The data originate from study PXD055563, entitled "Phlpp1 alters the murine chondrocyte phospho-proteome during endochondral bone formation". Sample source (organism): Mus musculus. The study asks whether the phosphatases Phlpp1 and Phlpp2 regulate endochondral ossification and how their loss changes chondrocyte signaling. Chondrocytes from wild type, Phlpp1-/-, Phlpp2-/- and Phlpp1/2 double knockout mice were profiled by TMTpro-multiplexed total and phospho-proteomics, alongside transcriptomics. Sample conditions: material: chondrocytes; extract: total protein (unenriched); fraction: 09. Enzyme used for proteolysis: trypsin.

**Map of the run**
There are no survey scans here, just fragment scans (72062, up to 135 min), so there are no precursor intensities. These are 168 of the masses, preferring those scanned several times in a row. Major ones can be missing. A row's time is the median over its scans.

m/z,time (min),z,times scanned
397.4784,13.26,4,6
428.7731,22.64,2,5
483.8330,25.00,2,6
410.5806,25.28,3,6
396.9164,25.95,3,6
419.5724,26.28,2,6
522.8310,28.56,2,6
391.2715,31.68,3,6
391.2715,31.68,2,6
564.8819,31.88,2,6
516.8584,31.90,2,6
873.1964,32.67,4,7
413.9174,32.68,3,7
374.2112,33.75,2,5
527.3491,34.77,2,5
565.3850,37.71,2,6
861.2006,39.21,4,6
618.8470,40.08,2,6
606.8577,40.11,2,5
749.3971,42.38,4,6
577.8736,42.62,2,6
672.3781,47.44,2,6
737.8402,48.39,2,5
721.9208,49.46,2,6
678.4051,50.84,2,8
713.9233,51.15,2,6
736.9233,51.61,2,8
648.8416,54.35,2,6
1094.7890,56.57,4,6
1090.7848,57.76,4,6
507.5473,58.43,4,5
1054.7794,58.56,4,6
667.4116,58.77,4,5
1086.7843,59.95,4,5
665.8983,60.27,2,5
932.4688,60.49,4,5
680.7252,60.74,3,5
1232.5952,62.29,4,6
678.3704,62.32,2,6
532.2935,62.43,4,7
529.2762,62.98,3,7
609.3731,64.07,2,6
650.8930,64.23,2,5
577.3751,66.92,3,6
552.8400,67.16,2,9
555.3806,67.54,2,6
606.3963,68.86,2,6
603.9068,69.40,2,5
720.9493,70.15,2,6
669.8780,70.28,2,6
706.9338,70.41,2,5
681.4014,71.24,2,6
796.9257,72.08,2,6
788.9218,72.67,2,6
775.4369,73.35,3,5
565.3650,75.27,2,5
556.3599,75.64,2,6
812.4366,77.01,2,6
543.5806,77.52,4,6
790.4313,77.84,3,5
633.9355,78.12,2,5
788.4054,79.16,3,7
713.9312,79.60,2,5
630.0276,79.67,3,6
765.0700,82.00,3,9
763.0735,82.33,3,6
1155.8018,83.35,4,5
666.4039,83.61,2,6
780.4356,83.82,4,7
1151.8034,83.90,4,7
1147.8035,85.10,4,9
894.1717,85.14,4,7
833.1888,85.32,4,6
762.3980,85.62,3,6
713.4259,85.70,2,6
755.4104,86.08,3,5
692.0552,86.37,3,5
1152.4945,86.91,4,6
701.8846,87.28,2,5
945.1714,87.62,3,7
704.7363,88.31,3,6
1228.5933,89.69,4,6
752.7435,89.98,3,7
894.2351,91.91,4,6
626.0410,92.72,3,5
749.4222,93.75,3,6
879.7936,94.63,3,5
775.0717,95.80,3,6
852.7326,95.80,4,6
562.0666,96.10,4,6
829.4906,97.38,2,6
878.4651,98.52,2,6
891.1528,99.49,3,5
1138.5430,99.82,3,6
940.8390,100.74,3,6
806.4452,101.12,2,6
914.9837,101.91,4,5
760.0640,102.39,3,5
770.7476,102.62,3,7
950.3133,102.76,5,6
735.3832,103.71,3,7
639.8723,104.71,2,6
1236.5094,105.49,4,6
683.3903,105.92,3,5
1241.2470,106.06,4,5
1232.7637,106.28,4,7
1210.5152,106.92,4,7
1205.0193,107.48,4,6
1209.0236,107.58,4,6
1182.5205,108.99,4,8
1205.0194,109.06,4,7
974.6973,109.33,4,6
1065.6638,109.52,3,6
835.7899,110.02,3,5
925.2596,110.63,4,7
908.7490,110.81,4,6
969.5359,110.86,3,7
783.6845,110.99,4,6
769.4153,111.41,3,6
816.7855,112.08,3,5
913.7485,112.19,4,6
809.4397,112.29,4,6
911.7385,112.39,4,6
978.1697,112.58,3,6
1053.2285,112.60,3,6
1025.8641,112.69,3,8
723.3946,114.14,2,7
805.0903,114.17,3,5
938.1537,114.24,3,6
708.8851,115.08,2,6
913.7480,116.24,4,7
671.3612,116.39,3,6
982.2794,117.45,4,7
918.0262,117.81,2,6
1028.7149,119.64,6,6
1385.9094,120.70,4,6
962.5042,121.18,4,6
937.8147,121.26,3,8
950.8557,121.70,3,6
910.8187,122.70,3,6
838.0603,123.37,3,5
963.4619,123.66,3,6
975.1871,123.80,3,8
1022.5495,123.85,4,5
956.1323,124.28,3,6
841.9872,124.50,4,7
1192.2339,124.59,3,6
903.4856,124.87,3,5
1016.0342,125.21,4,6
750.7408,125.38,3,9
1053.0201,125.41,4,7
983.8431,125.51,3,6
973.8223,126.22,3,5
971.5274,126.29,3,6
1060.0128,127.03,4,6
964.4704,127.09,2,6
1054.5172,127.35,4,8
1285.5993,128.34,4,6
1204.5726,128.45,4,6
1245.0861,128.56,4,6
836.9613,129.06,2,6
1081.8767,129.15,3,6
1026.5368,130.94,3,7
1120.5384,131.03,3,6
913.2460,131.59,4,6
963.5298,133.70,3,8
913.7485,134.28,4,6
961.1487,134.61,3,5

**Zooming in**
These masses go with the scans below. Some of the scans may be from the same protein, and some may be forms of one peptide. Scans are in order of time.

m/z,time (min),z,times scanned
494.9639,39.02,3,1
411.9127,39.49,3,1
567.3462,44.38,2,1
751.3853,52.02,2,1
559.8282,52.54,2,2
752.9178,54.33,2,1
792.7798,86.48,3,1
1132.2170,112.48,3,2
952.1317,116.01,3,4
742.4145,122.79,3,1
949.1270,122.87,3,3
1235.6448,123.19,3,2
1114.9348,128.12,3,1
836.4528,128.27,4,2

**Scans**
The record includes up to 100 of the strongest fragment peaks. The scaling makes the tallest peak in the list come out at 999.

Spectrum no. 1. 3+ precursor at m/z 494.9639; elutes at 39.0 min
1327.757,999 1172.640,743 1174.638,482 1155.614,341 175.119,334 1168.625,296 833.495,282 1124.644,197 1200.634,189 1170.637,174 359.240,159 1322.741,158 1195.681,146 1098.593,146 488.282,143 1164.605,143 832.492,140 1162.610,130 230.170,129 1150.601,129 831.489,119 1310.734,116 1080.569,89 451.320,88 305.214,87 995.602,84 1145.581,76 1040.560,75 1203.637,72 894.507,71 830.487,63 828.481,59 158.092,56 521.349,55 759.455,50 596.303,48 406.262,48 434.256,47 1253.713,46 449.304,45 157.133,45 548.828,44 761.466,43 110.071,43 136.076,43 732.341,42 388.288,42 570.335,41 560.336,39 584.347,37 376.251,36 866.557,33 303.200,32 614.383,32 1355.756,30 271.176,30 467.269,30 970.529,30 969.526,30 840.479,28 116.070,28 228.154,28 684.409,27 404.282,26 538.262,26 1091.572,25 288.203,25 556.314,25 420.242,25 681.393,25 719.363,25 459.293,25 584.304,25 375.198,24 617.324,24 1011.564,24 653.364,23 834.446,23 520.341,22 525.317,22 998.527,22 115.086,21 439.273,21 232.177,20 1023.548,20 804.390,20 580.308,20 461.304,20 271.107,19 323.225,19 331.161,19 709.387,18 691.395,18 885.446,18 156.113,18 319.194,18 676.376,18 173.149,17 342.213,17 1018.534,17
Fragment annotation: 175.119 -> y1 +R, 288.203 -> y2 +I, 359.240 -> y3 +A, 488.282 -> y4 +E, 617.324 -> y5 +E, 525.317 -> y6++ +K(+304.21), 434.256 -> b1 +(+304.21)-E, 866.557 -> b2 +K(+304.21), 995.602 -> b3 +E, 1124.644 -> b4 +E, 1195.681 -> b5 +A, 158.092 -> y1-NH3, 271.176 -> y2-NH3, 342.213 -> y3-NH3, 406.262 -> a1, 305.214 -> cleaved tag
Best candidate: (+304.21)-EK(+304.21)EEAIR [0.99]

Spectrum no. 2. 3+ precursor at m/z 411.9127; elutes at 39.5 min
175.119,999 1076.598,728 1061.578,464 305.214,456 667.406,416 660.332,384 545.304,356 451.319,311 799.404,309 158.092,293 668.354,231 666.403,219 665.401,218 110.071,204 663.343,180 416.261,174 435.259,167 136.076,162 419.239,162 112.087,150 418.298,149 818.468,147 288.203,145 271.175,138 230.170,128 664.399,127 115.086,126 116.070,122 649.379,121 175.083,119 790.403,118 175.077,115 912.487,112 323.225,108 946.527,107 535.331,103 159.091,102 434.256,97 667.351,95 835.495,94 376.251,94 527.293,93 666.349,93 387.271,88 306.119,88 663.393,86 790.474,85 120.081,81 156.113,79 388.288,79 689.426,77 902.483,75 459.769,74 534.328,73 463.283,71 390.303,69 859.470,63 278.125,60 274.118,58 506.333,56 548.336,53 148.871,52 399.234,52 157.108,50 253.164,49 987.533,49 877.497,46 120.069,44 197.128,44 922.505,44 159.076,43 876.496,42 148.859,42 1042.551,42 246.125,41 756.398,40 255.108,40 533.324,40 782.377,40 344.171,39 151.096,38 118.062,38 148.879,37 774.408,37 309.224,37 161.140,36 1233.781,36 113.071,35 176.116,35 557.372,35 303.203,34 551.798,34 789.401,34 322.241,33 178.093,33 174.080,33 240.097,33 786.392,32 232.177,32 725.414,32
Fragment annotation: 175.119 -> y1 +R, 288.203 -> y2 +L, 416.261 -> y3 +Q, 545.304 -> y4 +E, 660.332 -> y5 +D, 418.298 -> b1 +(+304.21)-L, 689.426 -> b3 +RD, 818.468 -> b4 +E, 946.527 -> b5 +Q, 157.108 -> y1-H2O, 158.092 -> y1-NH3, 271.175 -> y2-NH3, 399.234 -> y3-NH3, 527.293 -> y4-H2O, 799.404 -> y6-NH3, 557.372 -> b2-NH3, 390.303 -> a1, 790.474 -> a4, 112.087 -> imm R-NH3, 305.214 -> cleaved tag
Best candidate: (+304.21)-LRDEQLR [0.99]

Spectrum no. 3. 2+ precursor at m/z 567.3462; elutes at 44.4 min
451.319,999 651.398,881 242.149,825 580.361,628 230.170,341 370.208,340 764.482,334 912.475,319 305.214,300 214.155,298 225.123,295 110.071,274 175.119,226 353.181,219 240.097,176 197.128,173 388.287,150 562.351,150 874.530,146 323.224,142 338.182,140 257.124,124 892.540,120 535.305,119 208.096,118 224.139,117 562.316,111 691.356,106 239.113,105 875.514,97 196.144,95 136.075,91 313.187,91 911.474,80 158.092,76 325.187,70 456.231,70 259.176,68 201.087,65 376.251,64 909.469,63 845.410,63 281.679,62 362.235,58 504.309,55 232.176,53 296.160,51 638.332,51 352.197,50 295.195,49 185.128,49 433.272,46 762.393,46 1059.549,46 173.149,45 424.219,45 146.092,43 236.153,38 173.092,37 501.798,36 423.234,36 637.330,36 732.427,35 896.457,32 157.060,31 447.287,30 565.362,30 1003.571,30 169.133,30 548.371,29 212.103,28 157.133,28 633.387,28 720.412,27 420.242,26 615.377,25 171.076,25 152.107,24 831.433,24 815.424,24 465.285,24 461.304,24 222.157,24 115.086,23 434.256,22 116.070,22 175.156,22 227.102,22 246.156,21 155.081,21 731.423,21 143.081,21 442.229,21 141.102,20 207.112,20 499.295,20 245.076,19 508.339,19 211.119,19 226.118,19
Fragment annotation: 451.319 -> y1 +K(+304.21), 580.361 -> y2 +E, 651.398 -> y3 +A, 764.482 -> y4 +L, 892.540 -> y5 +Q, 242.149 -> b2 +LQ, 370.208 -> b3 +Q, 562.351 -> y2-H2O, 633.387 -> y3-H2O, 874.530 -> y5-H2O, 875.514 -> y5-NH3, 1003.571 -> y6-NH3, 501.798 -> y6-H2O++, 224.139 -> b2-H2O, 225.123 -> b2-NH3, 352.197 -> b3-H2O, 353.181 -> b3-NH3, 465.285 -> b4-H2O, 214.155 -> a2, 157.133 -> internal-LA-CO, 173.092 -> internal-AE-CO, 185.128 -> internal-LA, 201.087 -> internal-AE, 257.124 -> internal-QQ, 313.187 -> internal-QLA, 442.229 -> internal-QLAE, 305.214 -> cleaved tag
Best candidate: LQQLAEK(+304.21) [0.99]

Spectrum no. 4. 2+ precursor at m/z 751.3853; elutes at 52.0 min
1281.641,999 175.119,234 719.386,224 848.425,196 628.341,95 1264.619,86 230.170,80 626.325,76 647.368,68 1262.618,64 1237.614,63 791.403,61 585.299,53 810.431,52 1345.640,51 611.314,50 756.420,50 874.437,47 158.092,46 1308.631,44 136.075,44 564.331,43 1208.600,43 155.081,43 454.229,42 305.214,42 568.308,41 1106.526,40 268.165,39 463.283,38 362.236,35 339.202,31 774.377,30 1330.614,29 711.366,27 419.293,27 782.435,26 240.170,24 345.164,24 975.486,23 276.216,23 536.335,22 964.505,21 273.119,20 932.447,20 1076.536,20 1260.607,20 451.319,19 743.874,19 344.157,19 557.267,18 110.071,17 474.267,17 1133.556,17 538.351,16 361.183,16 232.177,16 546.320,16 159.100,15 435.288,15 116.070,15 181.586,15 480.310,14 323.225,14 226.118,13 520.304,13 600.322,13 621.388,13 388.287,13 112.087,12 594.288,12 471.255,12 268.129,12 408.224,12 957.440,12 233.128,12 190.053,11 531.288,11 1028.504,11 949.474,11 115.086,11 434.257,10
Fragment annotation: 175.119 -> y1 +R, 361.183 -> y3 +AD, 474.267 -> y4 +I, 531.288 -> y5 +G, 628.341 -> y6 +P, 791.403 -> y7 +Y, 362.236 -> b1 +(+304.21)-G, 463.283 -> b2 +T, 564.331 -> b3 +T, 711.366 -> b4 +M(+15.99), 874.437 -> b5 +Y, 1028.504 -> b7 +PG, 158.092 -> y1-NH3, 273.119 -> y2-NH3, 344.157 -> y3-NH3, 611.314 -> y6-NH3, 774.377 -> y7-NH3, 975.486 -> y9-CH4SO, 1076.536 -> y10-CH4SO, 546.320 -> b3-H2O, 647.368 -> b4-CH4SO, 810.431 -> b5-CH4SO, 964.505 -> b7-CH4SO, 435.288 -> a2, 536.335 -> a3, 719.386 -> precursor-CH4SO++, 268.165 -> internal-PGI, 339.202 -> internal-PGIA, 454.229 -> internal-PGIAD, 112.087 -> imm R-NH3, 136.075 -> imm Y, 305.214 -> cleaved tag
Best candidate: (+304.21)-GTTM(+15.99)YPGIADR [0.50] / (+304.21)-GTTM(+15.99)YPGLADR [0.50]

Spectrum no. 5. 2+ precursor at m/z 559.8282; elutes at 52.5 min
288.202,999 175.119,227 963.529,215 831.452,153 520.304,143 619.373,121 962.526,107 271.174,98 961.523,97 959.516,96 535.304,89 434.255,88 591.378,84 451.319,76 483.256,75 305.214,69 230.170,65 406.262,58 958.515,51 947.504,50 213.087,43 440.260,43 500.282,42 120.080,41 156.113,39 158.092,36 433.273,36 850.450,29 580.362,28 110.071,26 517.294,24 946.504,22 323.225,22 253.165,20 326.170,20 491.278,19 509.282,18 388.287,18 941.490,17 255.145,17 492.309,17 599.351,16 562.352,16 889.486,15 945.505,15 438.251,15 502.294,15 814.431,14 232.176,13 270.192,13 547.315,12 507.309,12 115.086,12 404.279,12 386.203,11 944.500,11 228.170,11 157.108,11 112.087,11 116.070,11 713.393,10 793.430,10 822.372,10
Fragment annotation: 175.119 -> y1 +R, 288.202 -> y2 +I, 500.282 -> y4 +PD, 599.351 -> y5 +V, 713.393 -> y6 +N, 406.262 -> b1 +(+304.21)-T, 520.304 -> b2 +N, 619.373 -> b3 +V, 831.452 -> b5 +PD, 157.108 -> y1-H2O, 158.092 -> y1-NH3, 270.192 -> y2-H2O, 271.174 -> y2-NH3, 386.203 -> y3-NH3, 483.256 -> y4-NH3, 502.294 -> b2-H2O, 814.431 -> b5-NH3, 492.309 -> a2, 591.378 -> a3, 213.087 -> internal-PD, 326.170 -> internal-PDI, 112.087 -> imm R-NH3, 305.214 -> cleaved tag
Best candidate: (+304.21)-TNVPDIR [0.98]

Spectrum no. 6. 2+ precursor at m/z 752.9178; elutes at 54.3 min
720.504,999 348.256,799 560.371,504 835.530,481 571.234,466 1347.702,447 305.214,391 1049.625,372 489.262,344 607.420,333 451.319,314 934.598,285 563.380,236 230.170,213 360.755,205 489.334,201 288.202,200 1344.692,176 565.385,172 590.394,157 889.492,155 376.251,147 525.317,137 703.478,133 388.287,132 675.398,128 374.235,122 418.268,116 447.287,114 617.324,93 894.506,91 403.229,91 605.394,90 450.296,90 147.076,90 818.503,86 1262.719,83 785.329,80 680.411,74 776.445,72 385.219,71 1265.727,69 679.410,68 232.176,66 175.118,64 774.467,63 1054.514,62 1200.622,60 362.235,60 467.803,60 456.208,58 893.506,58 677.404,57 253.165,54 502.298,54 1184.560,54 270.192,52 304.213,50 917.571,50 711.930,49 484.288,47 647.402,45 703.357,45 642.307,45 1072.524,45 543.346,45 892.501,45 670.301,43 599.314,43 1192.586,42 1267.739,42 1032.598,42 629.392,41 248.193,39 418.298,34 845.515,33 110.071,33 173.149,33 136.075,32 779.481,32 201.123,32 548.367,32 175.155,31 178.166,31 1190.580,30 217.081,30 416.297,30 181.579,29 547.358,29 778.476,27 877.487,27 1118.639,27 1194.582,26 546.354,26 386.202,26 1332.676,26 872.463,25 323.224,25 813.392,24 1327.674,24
Fragment annotation: 451.319 -> y1 +K(+304.21), 607.420 -> y2 +R, 720.504 -> y3 +I, 835.530 -> y4 +D, 418.268 -> y4++, 934.598 -> y5 +V, 467.803 -> y5++, 1049.625 -> y6 +D, 525.317 -> y6++, 456.208 -> b1 +(+304.21)-C(+47.98), 571.234 -> b2 +D, 670.301 -> b3 +V, 785.329 -> b4 +D, 1054.514 -> b6 +IR, 590.394 -> y2-NH3, 703.478 -> y3-NH3, 818.503 -> y4-NH3, 917.571 -> y5-NH3, 1032.598 -> y6-NH3, 642.307 -> a3, 385.219 -> internal-DIR, 484.288 -> internal-VDIR, 305.214 -> cleaved tag
Best candidate: (+304.21)-C(+47.98)DVDIRK(+304.21) [0.90]

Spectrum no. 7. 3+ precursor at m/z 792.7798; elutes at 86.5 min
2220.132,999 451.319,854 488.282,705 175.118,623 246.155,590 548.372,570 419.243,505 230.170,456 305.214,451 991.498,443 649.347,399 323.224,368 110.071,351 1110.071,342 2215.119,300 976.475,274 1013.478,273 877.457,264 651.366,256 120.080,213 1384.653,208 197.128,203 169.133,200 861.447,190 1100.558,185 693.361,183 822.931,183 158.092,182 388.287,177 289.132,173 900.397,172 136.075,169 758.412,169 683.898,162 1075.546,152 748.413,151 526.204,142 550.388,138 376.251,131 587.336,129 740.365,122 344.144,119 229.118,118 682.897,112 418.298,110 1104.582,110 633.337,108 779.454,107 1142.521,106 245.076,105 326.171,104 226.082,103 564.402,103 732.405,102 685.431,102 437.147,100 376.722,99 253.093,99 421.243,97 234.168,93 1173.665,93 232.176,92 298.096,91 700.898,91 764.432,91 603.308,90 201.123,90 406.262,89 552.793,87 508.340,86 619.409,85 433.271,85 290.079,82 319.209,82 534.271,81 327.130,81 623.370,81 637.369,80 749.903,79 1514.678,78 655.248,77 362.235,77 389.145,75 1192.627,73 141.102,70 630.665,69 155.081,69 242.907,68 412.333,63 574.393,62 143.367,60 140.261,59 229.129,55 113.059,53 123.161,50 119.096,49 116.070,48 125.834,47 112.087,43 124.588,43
Fragment annotation: 451.319 -> y1 +K(+304.21), 548.372 -> y2 +P, 619.409 -> y3 +A, 376.251 -> b1 +(+304.21)-A, 433.271 -> b2 +G, 649.347 -> b4 +SE, 748.413 -> b5 +V, 877.457 -> b6 +E, 991.498 -> b7 +N, 1104.582 -> b8 +L, 305.214 -> cleaved tag
Best candidate: (+304.21)-AGSEVENLPVENTLAPK(+304.21) [0.99]

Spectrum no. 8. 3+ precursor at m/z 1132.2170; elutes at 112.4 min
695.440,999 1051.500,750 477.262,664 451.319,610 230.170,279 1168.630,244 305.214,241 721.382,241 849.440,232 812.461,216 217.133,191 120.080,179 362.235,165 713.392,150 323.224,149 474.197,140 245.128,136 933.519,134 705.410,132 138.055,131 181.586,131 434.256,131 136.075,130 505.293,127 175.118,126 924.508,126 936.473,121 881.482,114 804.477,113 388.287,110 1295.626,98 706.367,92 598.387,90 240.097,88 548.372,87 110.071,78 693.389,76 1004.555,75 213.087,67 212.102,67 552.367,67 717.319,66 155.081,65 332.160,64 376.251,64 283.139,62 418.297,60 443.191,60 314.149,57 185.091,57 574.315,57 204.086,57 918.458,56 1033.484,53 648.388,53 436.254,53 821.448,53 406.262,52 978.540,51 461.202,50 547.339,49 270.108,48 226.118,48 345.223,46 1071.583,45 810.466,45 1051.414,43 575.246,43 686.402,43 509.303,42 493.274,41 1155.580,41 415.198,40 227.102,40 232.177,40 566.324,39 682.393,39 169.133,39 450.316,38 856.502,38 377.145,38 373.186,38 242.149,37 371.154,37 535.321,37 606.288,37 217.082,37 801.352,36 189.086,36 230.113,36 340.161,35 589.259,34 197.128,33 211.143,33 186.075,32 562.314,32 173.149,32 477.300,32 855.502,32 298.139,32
Fragment annotation: 451.319 -> y1 +K(+304.21), 598.387 -> y2 +F, 695.440 -> y3 +P, 810.466 -> y4 +D, 924.508 -> y6 +GG, 1071.583 -> y7 +F, 1168.630 -> y8 +P, 362.235 -> b1 +(+304.21)-G, 477.262 -> b2 +D, 574.315 -> b3 +P, 721.382 -> b4 +F, 849.440 -> b5 +Q, 936.473 -> b6 +S, 1051.500 -> b7 +D, 1295.626 -> b9 +PF, 918.458 -> b6-H2O, 1033.484 -> b7-H2O, 693.389 -> a4, 821.448 -> a5, 185.091 -> internal-DP-CO, 189.086 -> internal-SE-CO, 212.102 -> internal-QT-H2O, 213.087 -> internal-DP, 217.082 -> internal-SE, 217.133 -> internal-PF-CO, 230.113 -> internal-QT, 245.128 -> internal-PF, 270.108 -> internal-GDP, 314.149 -> internal-PFS-H2O, 332.160 -> internal-PFS, 373.186 -> internal-PFQ, 377.145 -> internal-FGGD, 461.202 -> internal-PFSE, 474.197 -> internal-PFGGD, 575.246 -> internal-PFQSD, 589.259 -> internal-PFSEQ, 717.319 -> internal-PFSEQQ, 120.080 -> imm F, 305.214 -> cleaved tag
Best candidate: (+304.21)-GDPFQSDPFSEQQTAATDPFGGDPFK(+304.21) [0.99]

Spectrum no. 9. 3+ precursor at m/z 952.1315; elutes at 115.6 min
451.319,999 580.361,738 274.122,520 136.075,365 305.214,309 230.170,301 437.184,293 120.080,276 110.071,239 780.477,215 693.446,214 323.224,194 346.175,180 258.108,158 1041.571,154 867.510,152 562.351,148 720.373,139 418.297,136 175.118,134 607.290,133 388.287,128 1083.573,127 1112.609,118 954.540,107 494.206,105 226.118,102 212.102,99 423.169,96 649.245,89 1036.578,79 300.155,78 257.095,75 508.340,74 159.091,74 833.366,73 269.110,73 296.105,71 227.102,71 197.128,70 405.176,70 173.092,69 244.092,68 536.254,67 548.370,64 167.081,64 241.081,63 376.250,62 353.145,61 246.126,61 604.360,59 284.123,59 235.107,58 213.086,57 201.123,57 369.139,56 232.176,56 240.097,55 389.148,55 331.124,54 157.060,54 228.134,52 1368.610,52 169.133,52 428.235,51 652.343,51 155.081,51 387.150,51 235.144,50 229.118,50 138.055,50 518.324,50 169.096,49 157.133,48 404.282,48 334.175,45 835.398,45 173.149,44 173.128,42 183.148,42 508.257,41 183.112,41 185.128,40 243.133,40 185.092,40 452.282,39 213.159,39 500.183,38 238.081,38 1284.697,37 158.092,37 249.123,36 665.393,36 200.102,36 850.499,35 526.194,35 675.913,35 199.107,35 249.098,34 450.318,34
Fragment annotation: 451.319 -> y1 +K(+304.21), 580.361 -> y2 +E, 693.446 -> y3 +L, 780.477 -> y4 +S, 867.510 -> y5 +S, 954.540 -> y6 +S, 1041.571 -> y7 +S, 1112.609 -> y8 +A, 1284.697 -> y10 +TA, 274.122 -> b2 +LC(+57.02), 437.184 -> b3 +Y, 536.254 -> b4 +V, 607.290 -> b5 +A, 720.373 -> b6 +L, 835.398 -> b7 +D, 1368.610 -> b11, 562.351 -> y2-H2O, 246.126 -> a2, 508.257 -> a4, 155.081 -> internal-AT-H2O, 157.133 -> internal-AL-CO, 173.092 -> internal-AT, 173.128 -> internal-SL-CO, 183.112 -> internal-SL-H2O, 185.128 -> internal-AL, 201.123 -> internal-SL, 229.118 -> internal-LD, 240.097 -> internal-EQ-H2O, 243.133 -> internal-LE, 258.108 -> internal-EQ, 300.155 -> internal-ALD, 334.175 -> internal-YVA, 369.139 -> internal-EQE-H2O, 387.150 -> internal-EQE, 389.148 -> internal-QEM, 405.176 -> internal-FEQ, 423.169 -> internal-C(+57.02)YV, 494.206 -> internal-C(+57.02)YVA, 120.080 -> imm F, 136.075 -> imm Y, 305.214 -> cleaved tag
Best candidate: LC(+57.02)YVALDFEQEMATAASSSSLEK(+304.21) [0.99]

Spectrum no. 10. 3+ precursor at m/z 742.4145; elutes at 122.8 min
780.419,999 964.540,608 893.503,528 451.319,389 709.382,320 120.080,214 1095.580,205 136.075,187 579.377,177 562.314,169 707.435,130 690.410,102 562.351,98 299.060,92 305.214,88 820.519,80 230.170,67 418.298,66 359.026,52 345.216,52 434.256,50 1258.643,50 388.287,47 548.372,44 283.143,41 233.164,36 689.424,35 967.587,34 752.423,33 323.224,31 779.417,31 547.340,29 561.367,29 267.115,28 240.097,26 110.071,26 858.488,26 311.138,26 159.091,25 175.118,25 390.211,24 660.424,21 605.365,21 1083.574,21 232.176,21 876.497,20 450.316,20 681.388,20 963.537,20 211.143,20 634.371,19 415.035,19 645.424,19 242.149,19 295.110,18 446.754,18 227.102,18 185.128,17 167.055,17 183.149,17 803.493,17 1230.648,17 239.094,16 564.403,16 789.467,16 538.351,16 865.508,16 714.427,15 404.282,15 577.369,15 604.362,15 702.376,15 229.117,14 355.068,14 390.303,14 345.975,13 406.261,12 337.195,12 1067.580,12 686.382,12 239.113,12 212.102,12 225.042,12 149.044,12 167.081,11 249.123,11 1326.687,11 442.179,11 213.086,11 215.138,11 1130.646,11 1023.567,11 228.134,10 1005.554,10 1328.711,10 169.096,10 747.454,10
Fragment annotation: 451.319 -> y1 +K(+304.21), 579.377 -> y2 +Q, 707.435 -> y3 +Q, 820.519 -> y4 +I, 967.587 -> y5 +F, 1130.646 -> y6 +Y, 434.256 -> b1 +(+304.21)-E, 562.314 -> b2 +Q, 709.382 -> b3 +F, 780.419 -> b4 +A, 893.503 -> b5 +L, 964.540 -> b6 +A, 1095.580 -> b7 +M, 1258.643 -> b8 +Y, 561.367 -> y2-H2O, 562.351 -> y2-NH3, 689.424 -> y3-H2O, 690.410 -> y3-NH3, 803.493 -> y4-NH3, 406.261 -> a1, 681.388 -> a3, 752.423 -> a4, 865.508 -> a5, 1067.580 -> a7, 1230.648 -> a8, 185.128 -> internal-AL, 242.149 -> internal-IQ, 267.115 -> internal-MY-CO, 283.143 -> internal-YF-CO, 295.110 -> internal-MY, 311.138 -> internal-YF, 442.179 -> internal-MYF, 120.080 -> imm F, 136.075 -> imm Y, 305.214 -> cleaved tag
Best candidate: (+304.21)-EQFALAMYFIQQK(+304.21) [0.99]

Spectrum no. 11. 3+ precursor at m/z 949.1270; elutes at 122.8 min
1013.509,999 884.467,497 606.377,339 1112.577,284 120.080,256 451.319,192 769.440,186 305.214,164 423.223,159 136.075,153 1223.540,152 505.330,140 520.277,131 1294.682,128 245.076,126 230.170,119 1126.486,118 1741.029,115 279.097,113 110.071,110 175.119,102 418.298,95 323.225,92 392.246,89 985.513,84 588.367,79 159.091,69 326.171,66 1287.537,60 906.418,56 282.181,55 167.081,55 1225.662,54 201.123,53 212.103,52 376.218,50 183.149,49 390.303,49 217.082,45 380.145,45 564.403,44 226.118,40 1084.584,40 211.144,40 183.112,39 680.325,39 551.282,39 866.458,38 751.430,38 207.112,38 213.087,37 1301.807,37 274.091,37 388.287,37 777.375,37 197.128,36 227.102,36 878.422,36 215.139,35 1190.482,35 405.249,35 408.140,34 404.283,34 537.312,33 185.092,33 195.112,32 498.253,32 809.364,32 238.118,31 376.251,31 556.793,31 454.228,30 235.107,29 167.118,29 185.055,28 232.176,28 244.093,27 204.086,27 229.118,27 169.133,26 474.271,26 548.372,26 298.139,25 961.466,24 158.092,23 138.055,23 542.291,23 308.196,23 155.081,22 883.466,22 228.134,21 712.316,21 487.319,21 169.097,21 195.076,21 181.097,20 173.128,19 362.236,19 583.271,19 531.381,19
Fragment annotation: 1190.482 -> y10, 1287.537 -> y11 +P, 392.246 -> b1 +(+304.21)-S, 505.330 -> b2 +L, 606.377 -> b3 +T, 769.440 -> b4 +Y, 884.467 -> b5 +D, 1013.509 -> b6 +E, 1112.577 -> b7 +V, 1225.662 -> b8 +I, 217.082 -> y2-H2O, 1126.486 -> y10-CH4SO, 1223.540 -> y11-CH4SO, 487.319 -> b2-H2O, 588.367 -> b3-H2O, 751.430 -> b4-H2O, 866.458 -> b5-H2O, 1294.682 -> b9-H2O, 985.513 -> a6, 1084.584 -> a7, 167.118 -> internal-PP-CO, 169.133 -> internal-VP-CO, 173.128 -> internal-IS-CO, 183.112 -> internal-IS-H2O, 183.149 -> internal-PL-CO, 195.112 -> internal-PP, 197.128 -> internal-VP, 201.123 -> internal-IS, 207.112 -> internal-SF-CO, 211.144 -> internal-PL, 215.139 -> internal-LT, 229.118 -> internal-EV, 235.107 -> internal-SF, 244.093 -> internal-DQ, 245.076 -> internal-DE, 279.097 -> internal-YD, 308.196 -> internal-PPL, 326.171 -> internal-PLD, 380.145 -> internal-TYD, 405.249 -> internal-PPPL, 408.140 -> internal-YDE, 423.223 -> internal-PPLD, 454.228 -> internal-PLDQ, 520.277 -> internal-PPPLD, 551.282 -> internal-PPLDQ, 583.271 -> internal-PLDQE, 680.325 -> internal-PPLDQE, 712.316 -> internal-PLDQEE, 120.080 -> imm F, 136.075 -> imm Y, 305.214 -> cleaved tag
Best candidate: (+304.21)-SLTYDEVISFVPPPLDQEEM(+15.99)ES [0.90]

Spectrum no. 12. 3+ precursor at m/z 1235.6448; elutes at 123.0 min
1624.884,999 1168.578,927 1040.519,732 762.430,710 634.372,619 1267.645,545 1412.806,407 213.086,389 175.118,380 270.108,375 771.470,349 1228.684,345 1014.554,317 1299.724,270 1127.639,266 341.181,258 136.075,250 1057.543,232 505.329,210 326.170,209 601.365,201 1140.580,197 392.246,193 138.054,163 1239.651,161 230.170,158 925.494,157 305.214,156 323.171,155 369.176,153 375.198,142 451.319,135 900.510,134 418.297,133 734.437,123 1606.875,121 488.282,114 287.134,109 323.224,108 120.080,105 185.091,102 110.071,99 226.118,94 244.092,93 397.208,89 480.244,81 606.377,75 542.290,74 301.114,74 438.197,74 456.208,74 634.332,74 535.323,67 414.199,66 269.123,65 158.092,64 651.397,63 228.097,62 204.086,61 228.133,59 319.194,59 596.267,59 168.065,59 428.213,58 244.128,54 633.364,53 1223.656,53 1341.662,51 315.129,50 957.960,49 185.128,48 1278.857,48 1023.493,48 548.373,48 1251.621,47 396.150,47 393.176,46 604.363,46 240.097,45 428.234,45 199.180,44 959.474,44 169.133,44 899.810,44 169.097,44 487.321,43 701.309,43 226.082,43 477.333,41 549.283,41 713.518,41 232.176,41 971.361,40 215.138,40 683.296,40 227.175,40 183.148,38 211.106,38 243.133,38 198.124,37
Fragment annotation: 175.118 -> y1 +R, 375.198 -> y3 +AE, 488.282 -> y4 +L, 601.365 -> y5 +L, 771.470 -> y7 +GI, 900.510 -> y8 +E, 1014.554 -> y9 +N, 1127.639 -> y10 +L, 1228.684 -> y11 +T, 1299.724 -> y12 +A, 1412.806 -> y13 +L, 1624.884 -> y15 +PD, 392.246 -> b1 +(+304.21)-S, 505.329 -> b2 +L, 634.372 -> b3 +E, 762.430 -> b4 +Q, 925.494 -> b5 +Y, 1040.519 -> b6 +D, 1168.578 -> b7 +Q, 1267.645 -> b8 +V, 158.092 -> y1-NH3, 287.134 -> y2-NH3, 1606.875 -> y15-H2O, 487.321 -> b2-H2O, 1023.493 -> b6-NH3, 477.333 -> a2, 606.377 -> a3, 734.437 -> a4, 1140.580 -> a7, 1239.651 -> a8, 185.091 -> internal-PD-CO, 185.128 -> internal-LA, 199.180 -> internal-IL-CO, 213.086 -> internal-PD, 215.138 -> internal-TL, 226.118 -> internal-GVS-H2O, 227.175 -> internal-IL, 228.133 -> internal-QV, 243.133 -> internal-LE, 244.092 -> internal-DQ, 244.128 -> internal-GVS, 270.108 -> internal-PDG, 301.114 -> internal-NEG, 326.170 -> internal-LPD, 369.176 -> internal-VPDG, 397.208 -> internal-PDLA, 414.199 -> internal-LNEG, 456.208 -> internal-PDGVS, 136.075 -> imm Y, 305.214 -> cleaved tag
Best candidate: (+304.21)-SLEQYDQVPDGVSGTSLPDLATLNEGILLAER [0.99]

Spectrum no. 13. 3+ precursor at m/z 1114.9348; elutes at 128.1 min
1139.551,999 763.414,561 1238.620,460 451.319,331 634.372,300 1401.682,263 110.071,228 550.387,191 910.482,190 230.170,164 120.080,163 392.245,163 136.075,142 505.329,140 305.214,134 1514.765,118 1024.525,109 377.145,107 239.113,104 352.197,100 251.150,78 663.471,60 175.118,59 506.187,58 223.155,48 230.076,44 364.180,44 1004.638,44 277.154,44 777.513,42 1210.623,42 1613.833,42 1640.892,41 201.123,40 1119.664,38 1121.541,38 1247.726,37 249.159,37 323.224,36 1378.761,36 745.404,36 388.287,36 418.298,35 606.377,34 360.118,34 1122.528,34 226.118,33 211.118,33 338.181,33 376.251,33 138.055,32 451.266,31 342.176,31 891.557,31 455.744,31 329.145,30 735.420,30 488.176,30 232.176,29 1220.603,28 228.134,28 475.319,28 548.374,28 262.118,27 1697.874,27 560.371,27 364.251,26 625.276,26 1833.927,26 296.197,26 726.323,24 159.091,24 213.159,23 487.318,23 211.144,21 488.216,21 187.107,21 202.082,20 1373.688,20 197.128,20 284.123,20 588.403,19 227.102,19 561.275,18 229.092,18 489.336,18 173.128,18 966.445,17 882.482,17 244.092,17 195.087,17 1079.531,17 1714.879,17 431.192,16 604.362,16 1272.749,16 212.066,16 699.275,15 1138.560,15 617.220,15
Fragment annotation: 451.319 -> y1 +K(+304.21), 550.387 -> y2 +V, 663.471 -> y3 +I, 777.513 -> y4 +N, 891.557 -> y5 +N, 1004.638 -> y6 +L, 1119.664 -> y7 +D, 1247.726 -> y9 +GA, 1378.761 -> y10 +M, 392.245 -> b1 +(+304.21)-S, 505.329 -> b2 +L, 634.372 -> b3 +E, 763.414 -> b4 +E, 910.482 -> b5 +F, 1024.525 -> b6 +N, 1139.551 -> b7 +D, 1238.620 -> b8 +V, 1401.682 -> b9 +Y, 1514.765 -> b10 +L, 1613.833 -> b11 +V, 1714.879 -> b12 +T, 487.318 -> b2-H2O, 745.404 -> b4-H2O, 1121.541 -> b7-H2O, 1122.528 -> b7-NH3, 1220.603 -> b8-H2O, 1833.927 -> b13-H2O, 364.251 -> a1, 606.377 -> a3, 735.420 -> a4, 882.482 -> a5, 1210.623 -> a8, 1373.688 -> a9, 173.128 -> internal-VT-CO, 201.123 -> internal-VT, 202.082 -> internal-ND-CO, 211.118 -> internal-TH-CO, 213.159 -> internal-LV, 223.155 -> internal-HL-CO, 228.134 -> internal-LN, 229.092 -> internal-NN, 230.076 -> internal-ND, 239.113 -> internal-TH, 244.092 -> internal-GAD, 249.159 -> internal-YL-CO, 251.150 -> internal-HL, 262.118 -> internal-FN, 277.154 -> internal-YL, 329.145 -> internal-NDV, 338.181 -> internal-VTH, 342.176 -> internal-LNN, 352.197 -> internal-THL, 377.145 -> internal-FND, 451.266 -> internal-LVTH, 506.187 -> internal-EFND, 110.071 -> imm H, 120.080 -> imm F, 136.075 -> imm Y, 305.214 -> cleaved tag
Best candidate: (+304.21)-SLEEFNDVYLVTHLMGADLNNIVK(+304.21) [0.99]

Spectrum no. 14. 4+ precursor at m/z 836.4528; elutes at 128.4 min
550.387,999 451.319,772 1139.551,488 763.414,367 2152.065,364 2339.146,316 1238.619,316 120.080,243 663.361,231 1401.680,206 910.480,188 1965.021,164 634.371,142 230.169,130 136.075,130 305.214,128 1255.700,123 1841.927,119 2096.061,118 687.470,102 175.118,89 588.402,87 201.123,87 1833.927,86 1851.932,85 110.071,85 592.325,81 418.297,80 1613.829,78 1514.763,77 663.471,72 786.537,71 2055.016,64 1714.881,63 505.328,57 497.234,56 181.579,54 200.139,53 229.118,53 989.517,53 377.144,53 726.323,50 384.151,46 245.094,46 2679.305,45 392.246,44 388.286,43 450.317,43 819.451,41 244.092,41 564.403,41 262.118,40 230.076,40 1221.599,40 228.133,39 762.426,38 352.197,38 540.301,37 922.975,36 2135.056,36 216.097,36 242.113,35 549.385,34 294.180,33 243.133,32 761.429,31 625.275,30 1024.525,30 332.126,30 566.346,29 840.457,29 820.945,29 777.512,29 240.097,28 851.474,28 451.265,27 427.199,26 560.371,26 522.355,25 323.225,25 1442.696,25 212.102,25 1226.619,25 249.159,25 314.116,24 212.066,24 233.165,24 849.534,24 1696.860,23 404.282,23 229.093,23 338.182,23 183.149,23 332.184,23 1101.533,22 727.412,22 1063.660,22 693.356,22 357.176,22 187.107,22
The same neutral mass as scan 13, at another charge and at about the same time. The peaks in common include that scan's b9, b10, b11, b12, y1, y2, y3 and y4.
Fragment annotation: 451.319 -> y1 +K(+304.21), 550.387 -> y2 +V, 663.471 -> y3 +I, 777.512 -> y4 +N, 392.246 -> b1 +(+304.21)-S, 505.328 -> b2 +L, 634.371 -> b3 +E, 763.414 -> b4 +E, 910.480 -> b5 +F, 1024.525 -> b6 +N, 1139.551 -> b7 +D, 1238.619 -> b8 +V, 1401.680 -> b9 +Y, 1514.763 -> b10 +L, 1613.829 -> b11 +V, 1714.881 -> b12 +T, 1851.932 -> b13 +H, 1965.021 -> b14 +L, 2096.061 -> b15 +M, 2339.146 -> b18 +GAD, 1226.619 -> b19++ +L, 1221.599 -> b8-NH3, 1696.860 -> b12-H2O, 1833.927 -> b13-H2O, 2135.056 -> b16-H2O, 200.139 -> internal-LN-CO, 201.123 -> internal-VT, 228.133 -> internal-LN, 229.093 -> internal-NN, 229.118 -> internal-DL, 230.076 -> internal-ND, 243.133 -> internal-LE, 244.092 -> internal-GAD, 262.118 -> internal-FN, 338.182 -> internal-VTH, 352.197 -> internal-THL, 357.176 -> internal-GADL, 377.144 -> internal-FND, 451.265 -> internal-LVTH, 110.071 -> imm H, 120.080 -> imm F, 136.075 -> imm Y, 305.214 -> cleaved tag
Best candidate: (+304.21)-SLEEFNDVYLVTHLMGADLNNIVK(+304.21) [0.99]

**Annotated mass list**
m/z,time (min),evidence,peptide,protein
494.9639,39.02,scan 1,(+304.21)-EK(+304.21)EEAIR,Eps15l1
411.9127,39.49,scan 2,(+304.21)-LRDEQLR,Tars3
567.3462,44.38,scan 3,LQQLAEK(+304.21),Ampd2 (or a close relative)
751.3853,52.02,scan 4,(+304.21)-GTTM(+15.99)YPGIADR (I or L uncertain),Actg1 (or a close relative)
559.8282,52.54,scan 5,(+304.21)-TNVPDIR,Ampd2
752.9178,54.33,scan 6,(+304.21)-C(+47.98)DVDIRK(+304.21),Actg1 (or a close relative)
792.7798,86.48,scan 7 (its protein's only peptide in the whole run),(+304.21)-AGSEVENLPVENTLAPK(+304.21),Tgs1 (rests on one peptide)
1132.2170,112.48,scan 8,(+304.21)-GDPFQSDPFSEQQTAATDPFGGDPFK(+304.21),Eps15l1
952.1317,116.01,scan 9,LC(+57.02)YVALDFEQEMATAASSSSLEK(+304.21),Actg1 (or a close relative)
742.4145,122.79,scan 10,(+304.21)-EQFALAMYFIQQK(+304.21),Eps15l1
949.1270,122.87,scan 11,(+304.21)-SLTYDEVISFVPPPLDQEEM(+15.99)ES,Mapk14
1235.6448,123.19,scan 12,(+304.21)-SLEQYDQVPDGVSGTSLPDLATLNEGILLAER,Eps15l1
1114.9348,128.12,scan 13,(+304.21)-SLEEFNDVYLVTHLMGADLNNIVK(+304.21),Mapk14
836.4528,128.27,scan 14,(+304.21)-SLEEFNDVYLVTHLMGADLNNIVK(+304.21),Mapk14

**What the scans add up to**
- Scans 1, 8, 10 and 12: 4 peptides of Epidermal growth factor receptor substrate 15-like 1 (Eps15l1, Q60902). These scans cover residues 329-341, 407-413, 558-589 and 637-662 of its 907 residues.
- Scans 3 and 5: 2 peptides of AMP deaminase 2 (Ampd2, Q9DBT5). These scans cover residues 216-222 and 779-785 of its 824 residues. 1 of the peptides could also come from a close relative.
- Scans 4, 6 and 9: 3 peptides of Actin, cytoplasmic 2 (Actg1, P63260). These scans cover residues 216-238, 285-291 and 302-312 of its 375 residues. Each could also come from a close relative.
- Scans 11, 13 and 14: 2 peptides of Mitogen-activated protein kinase 14 (Mapk14, P47811). These scans cover residues 95-118 and 339-360 of its 360 residues.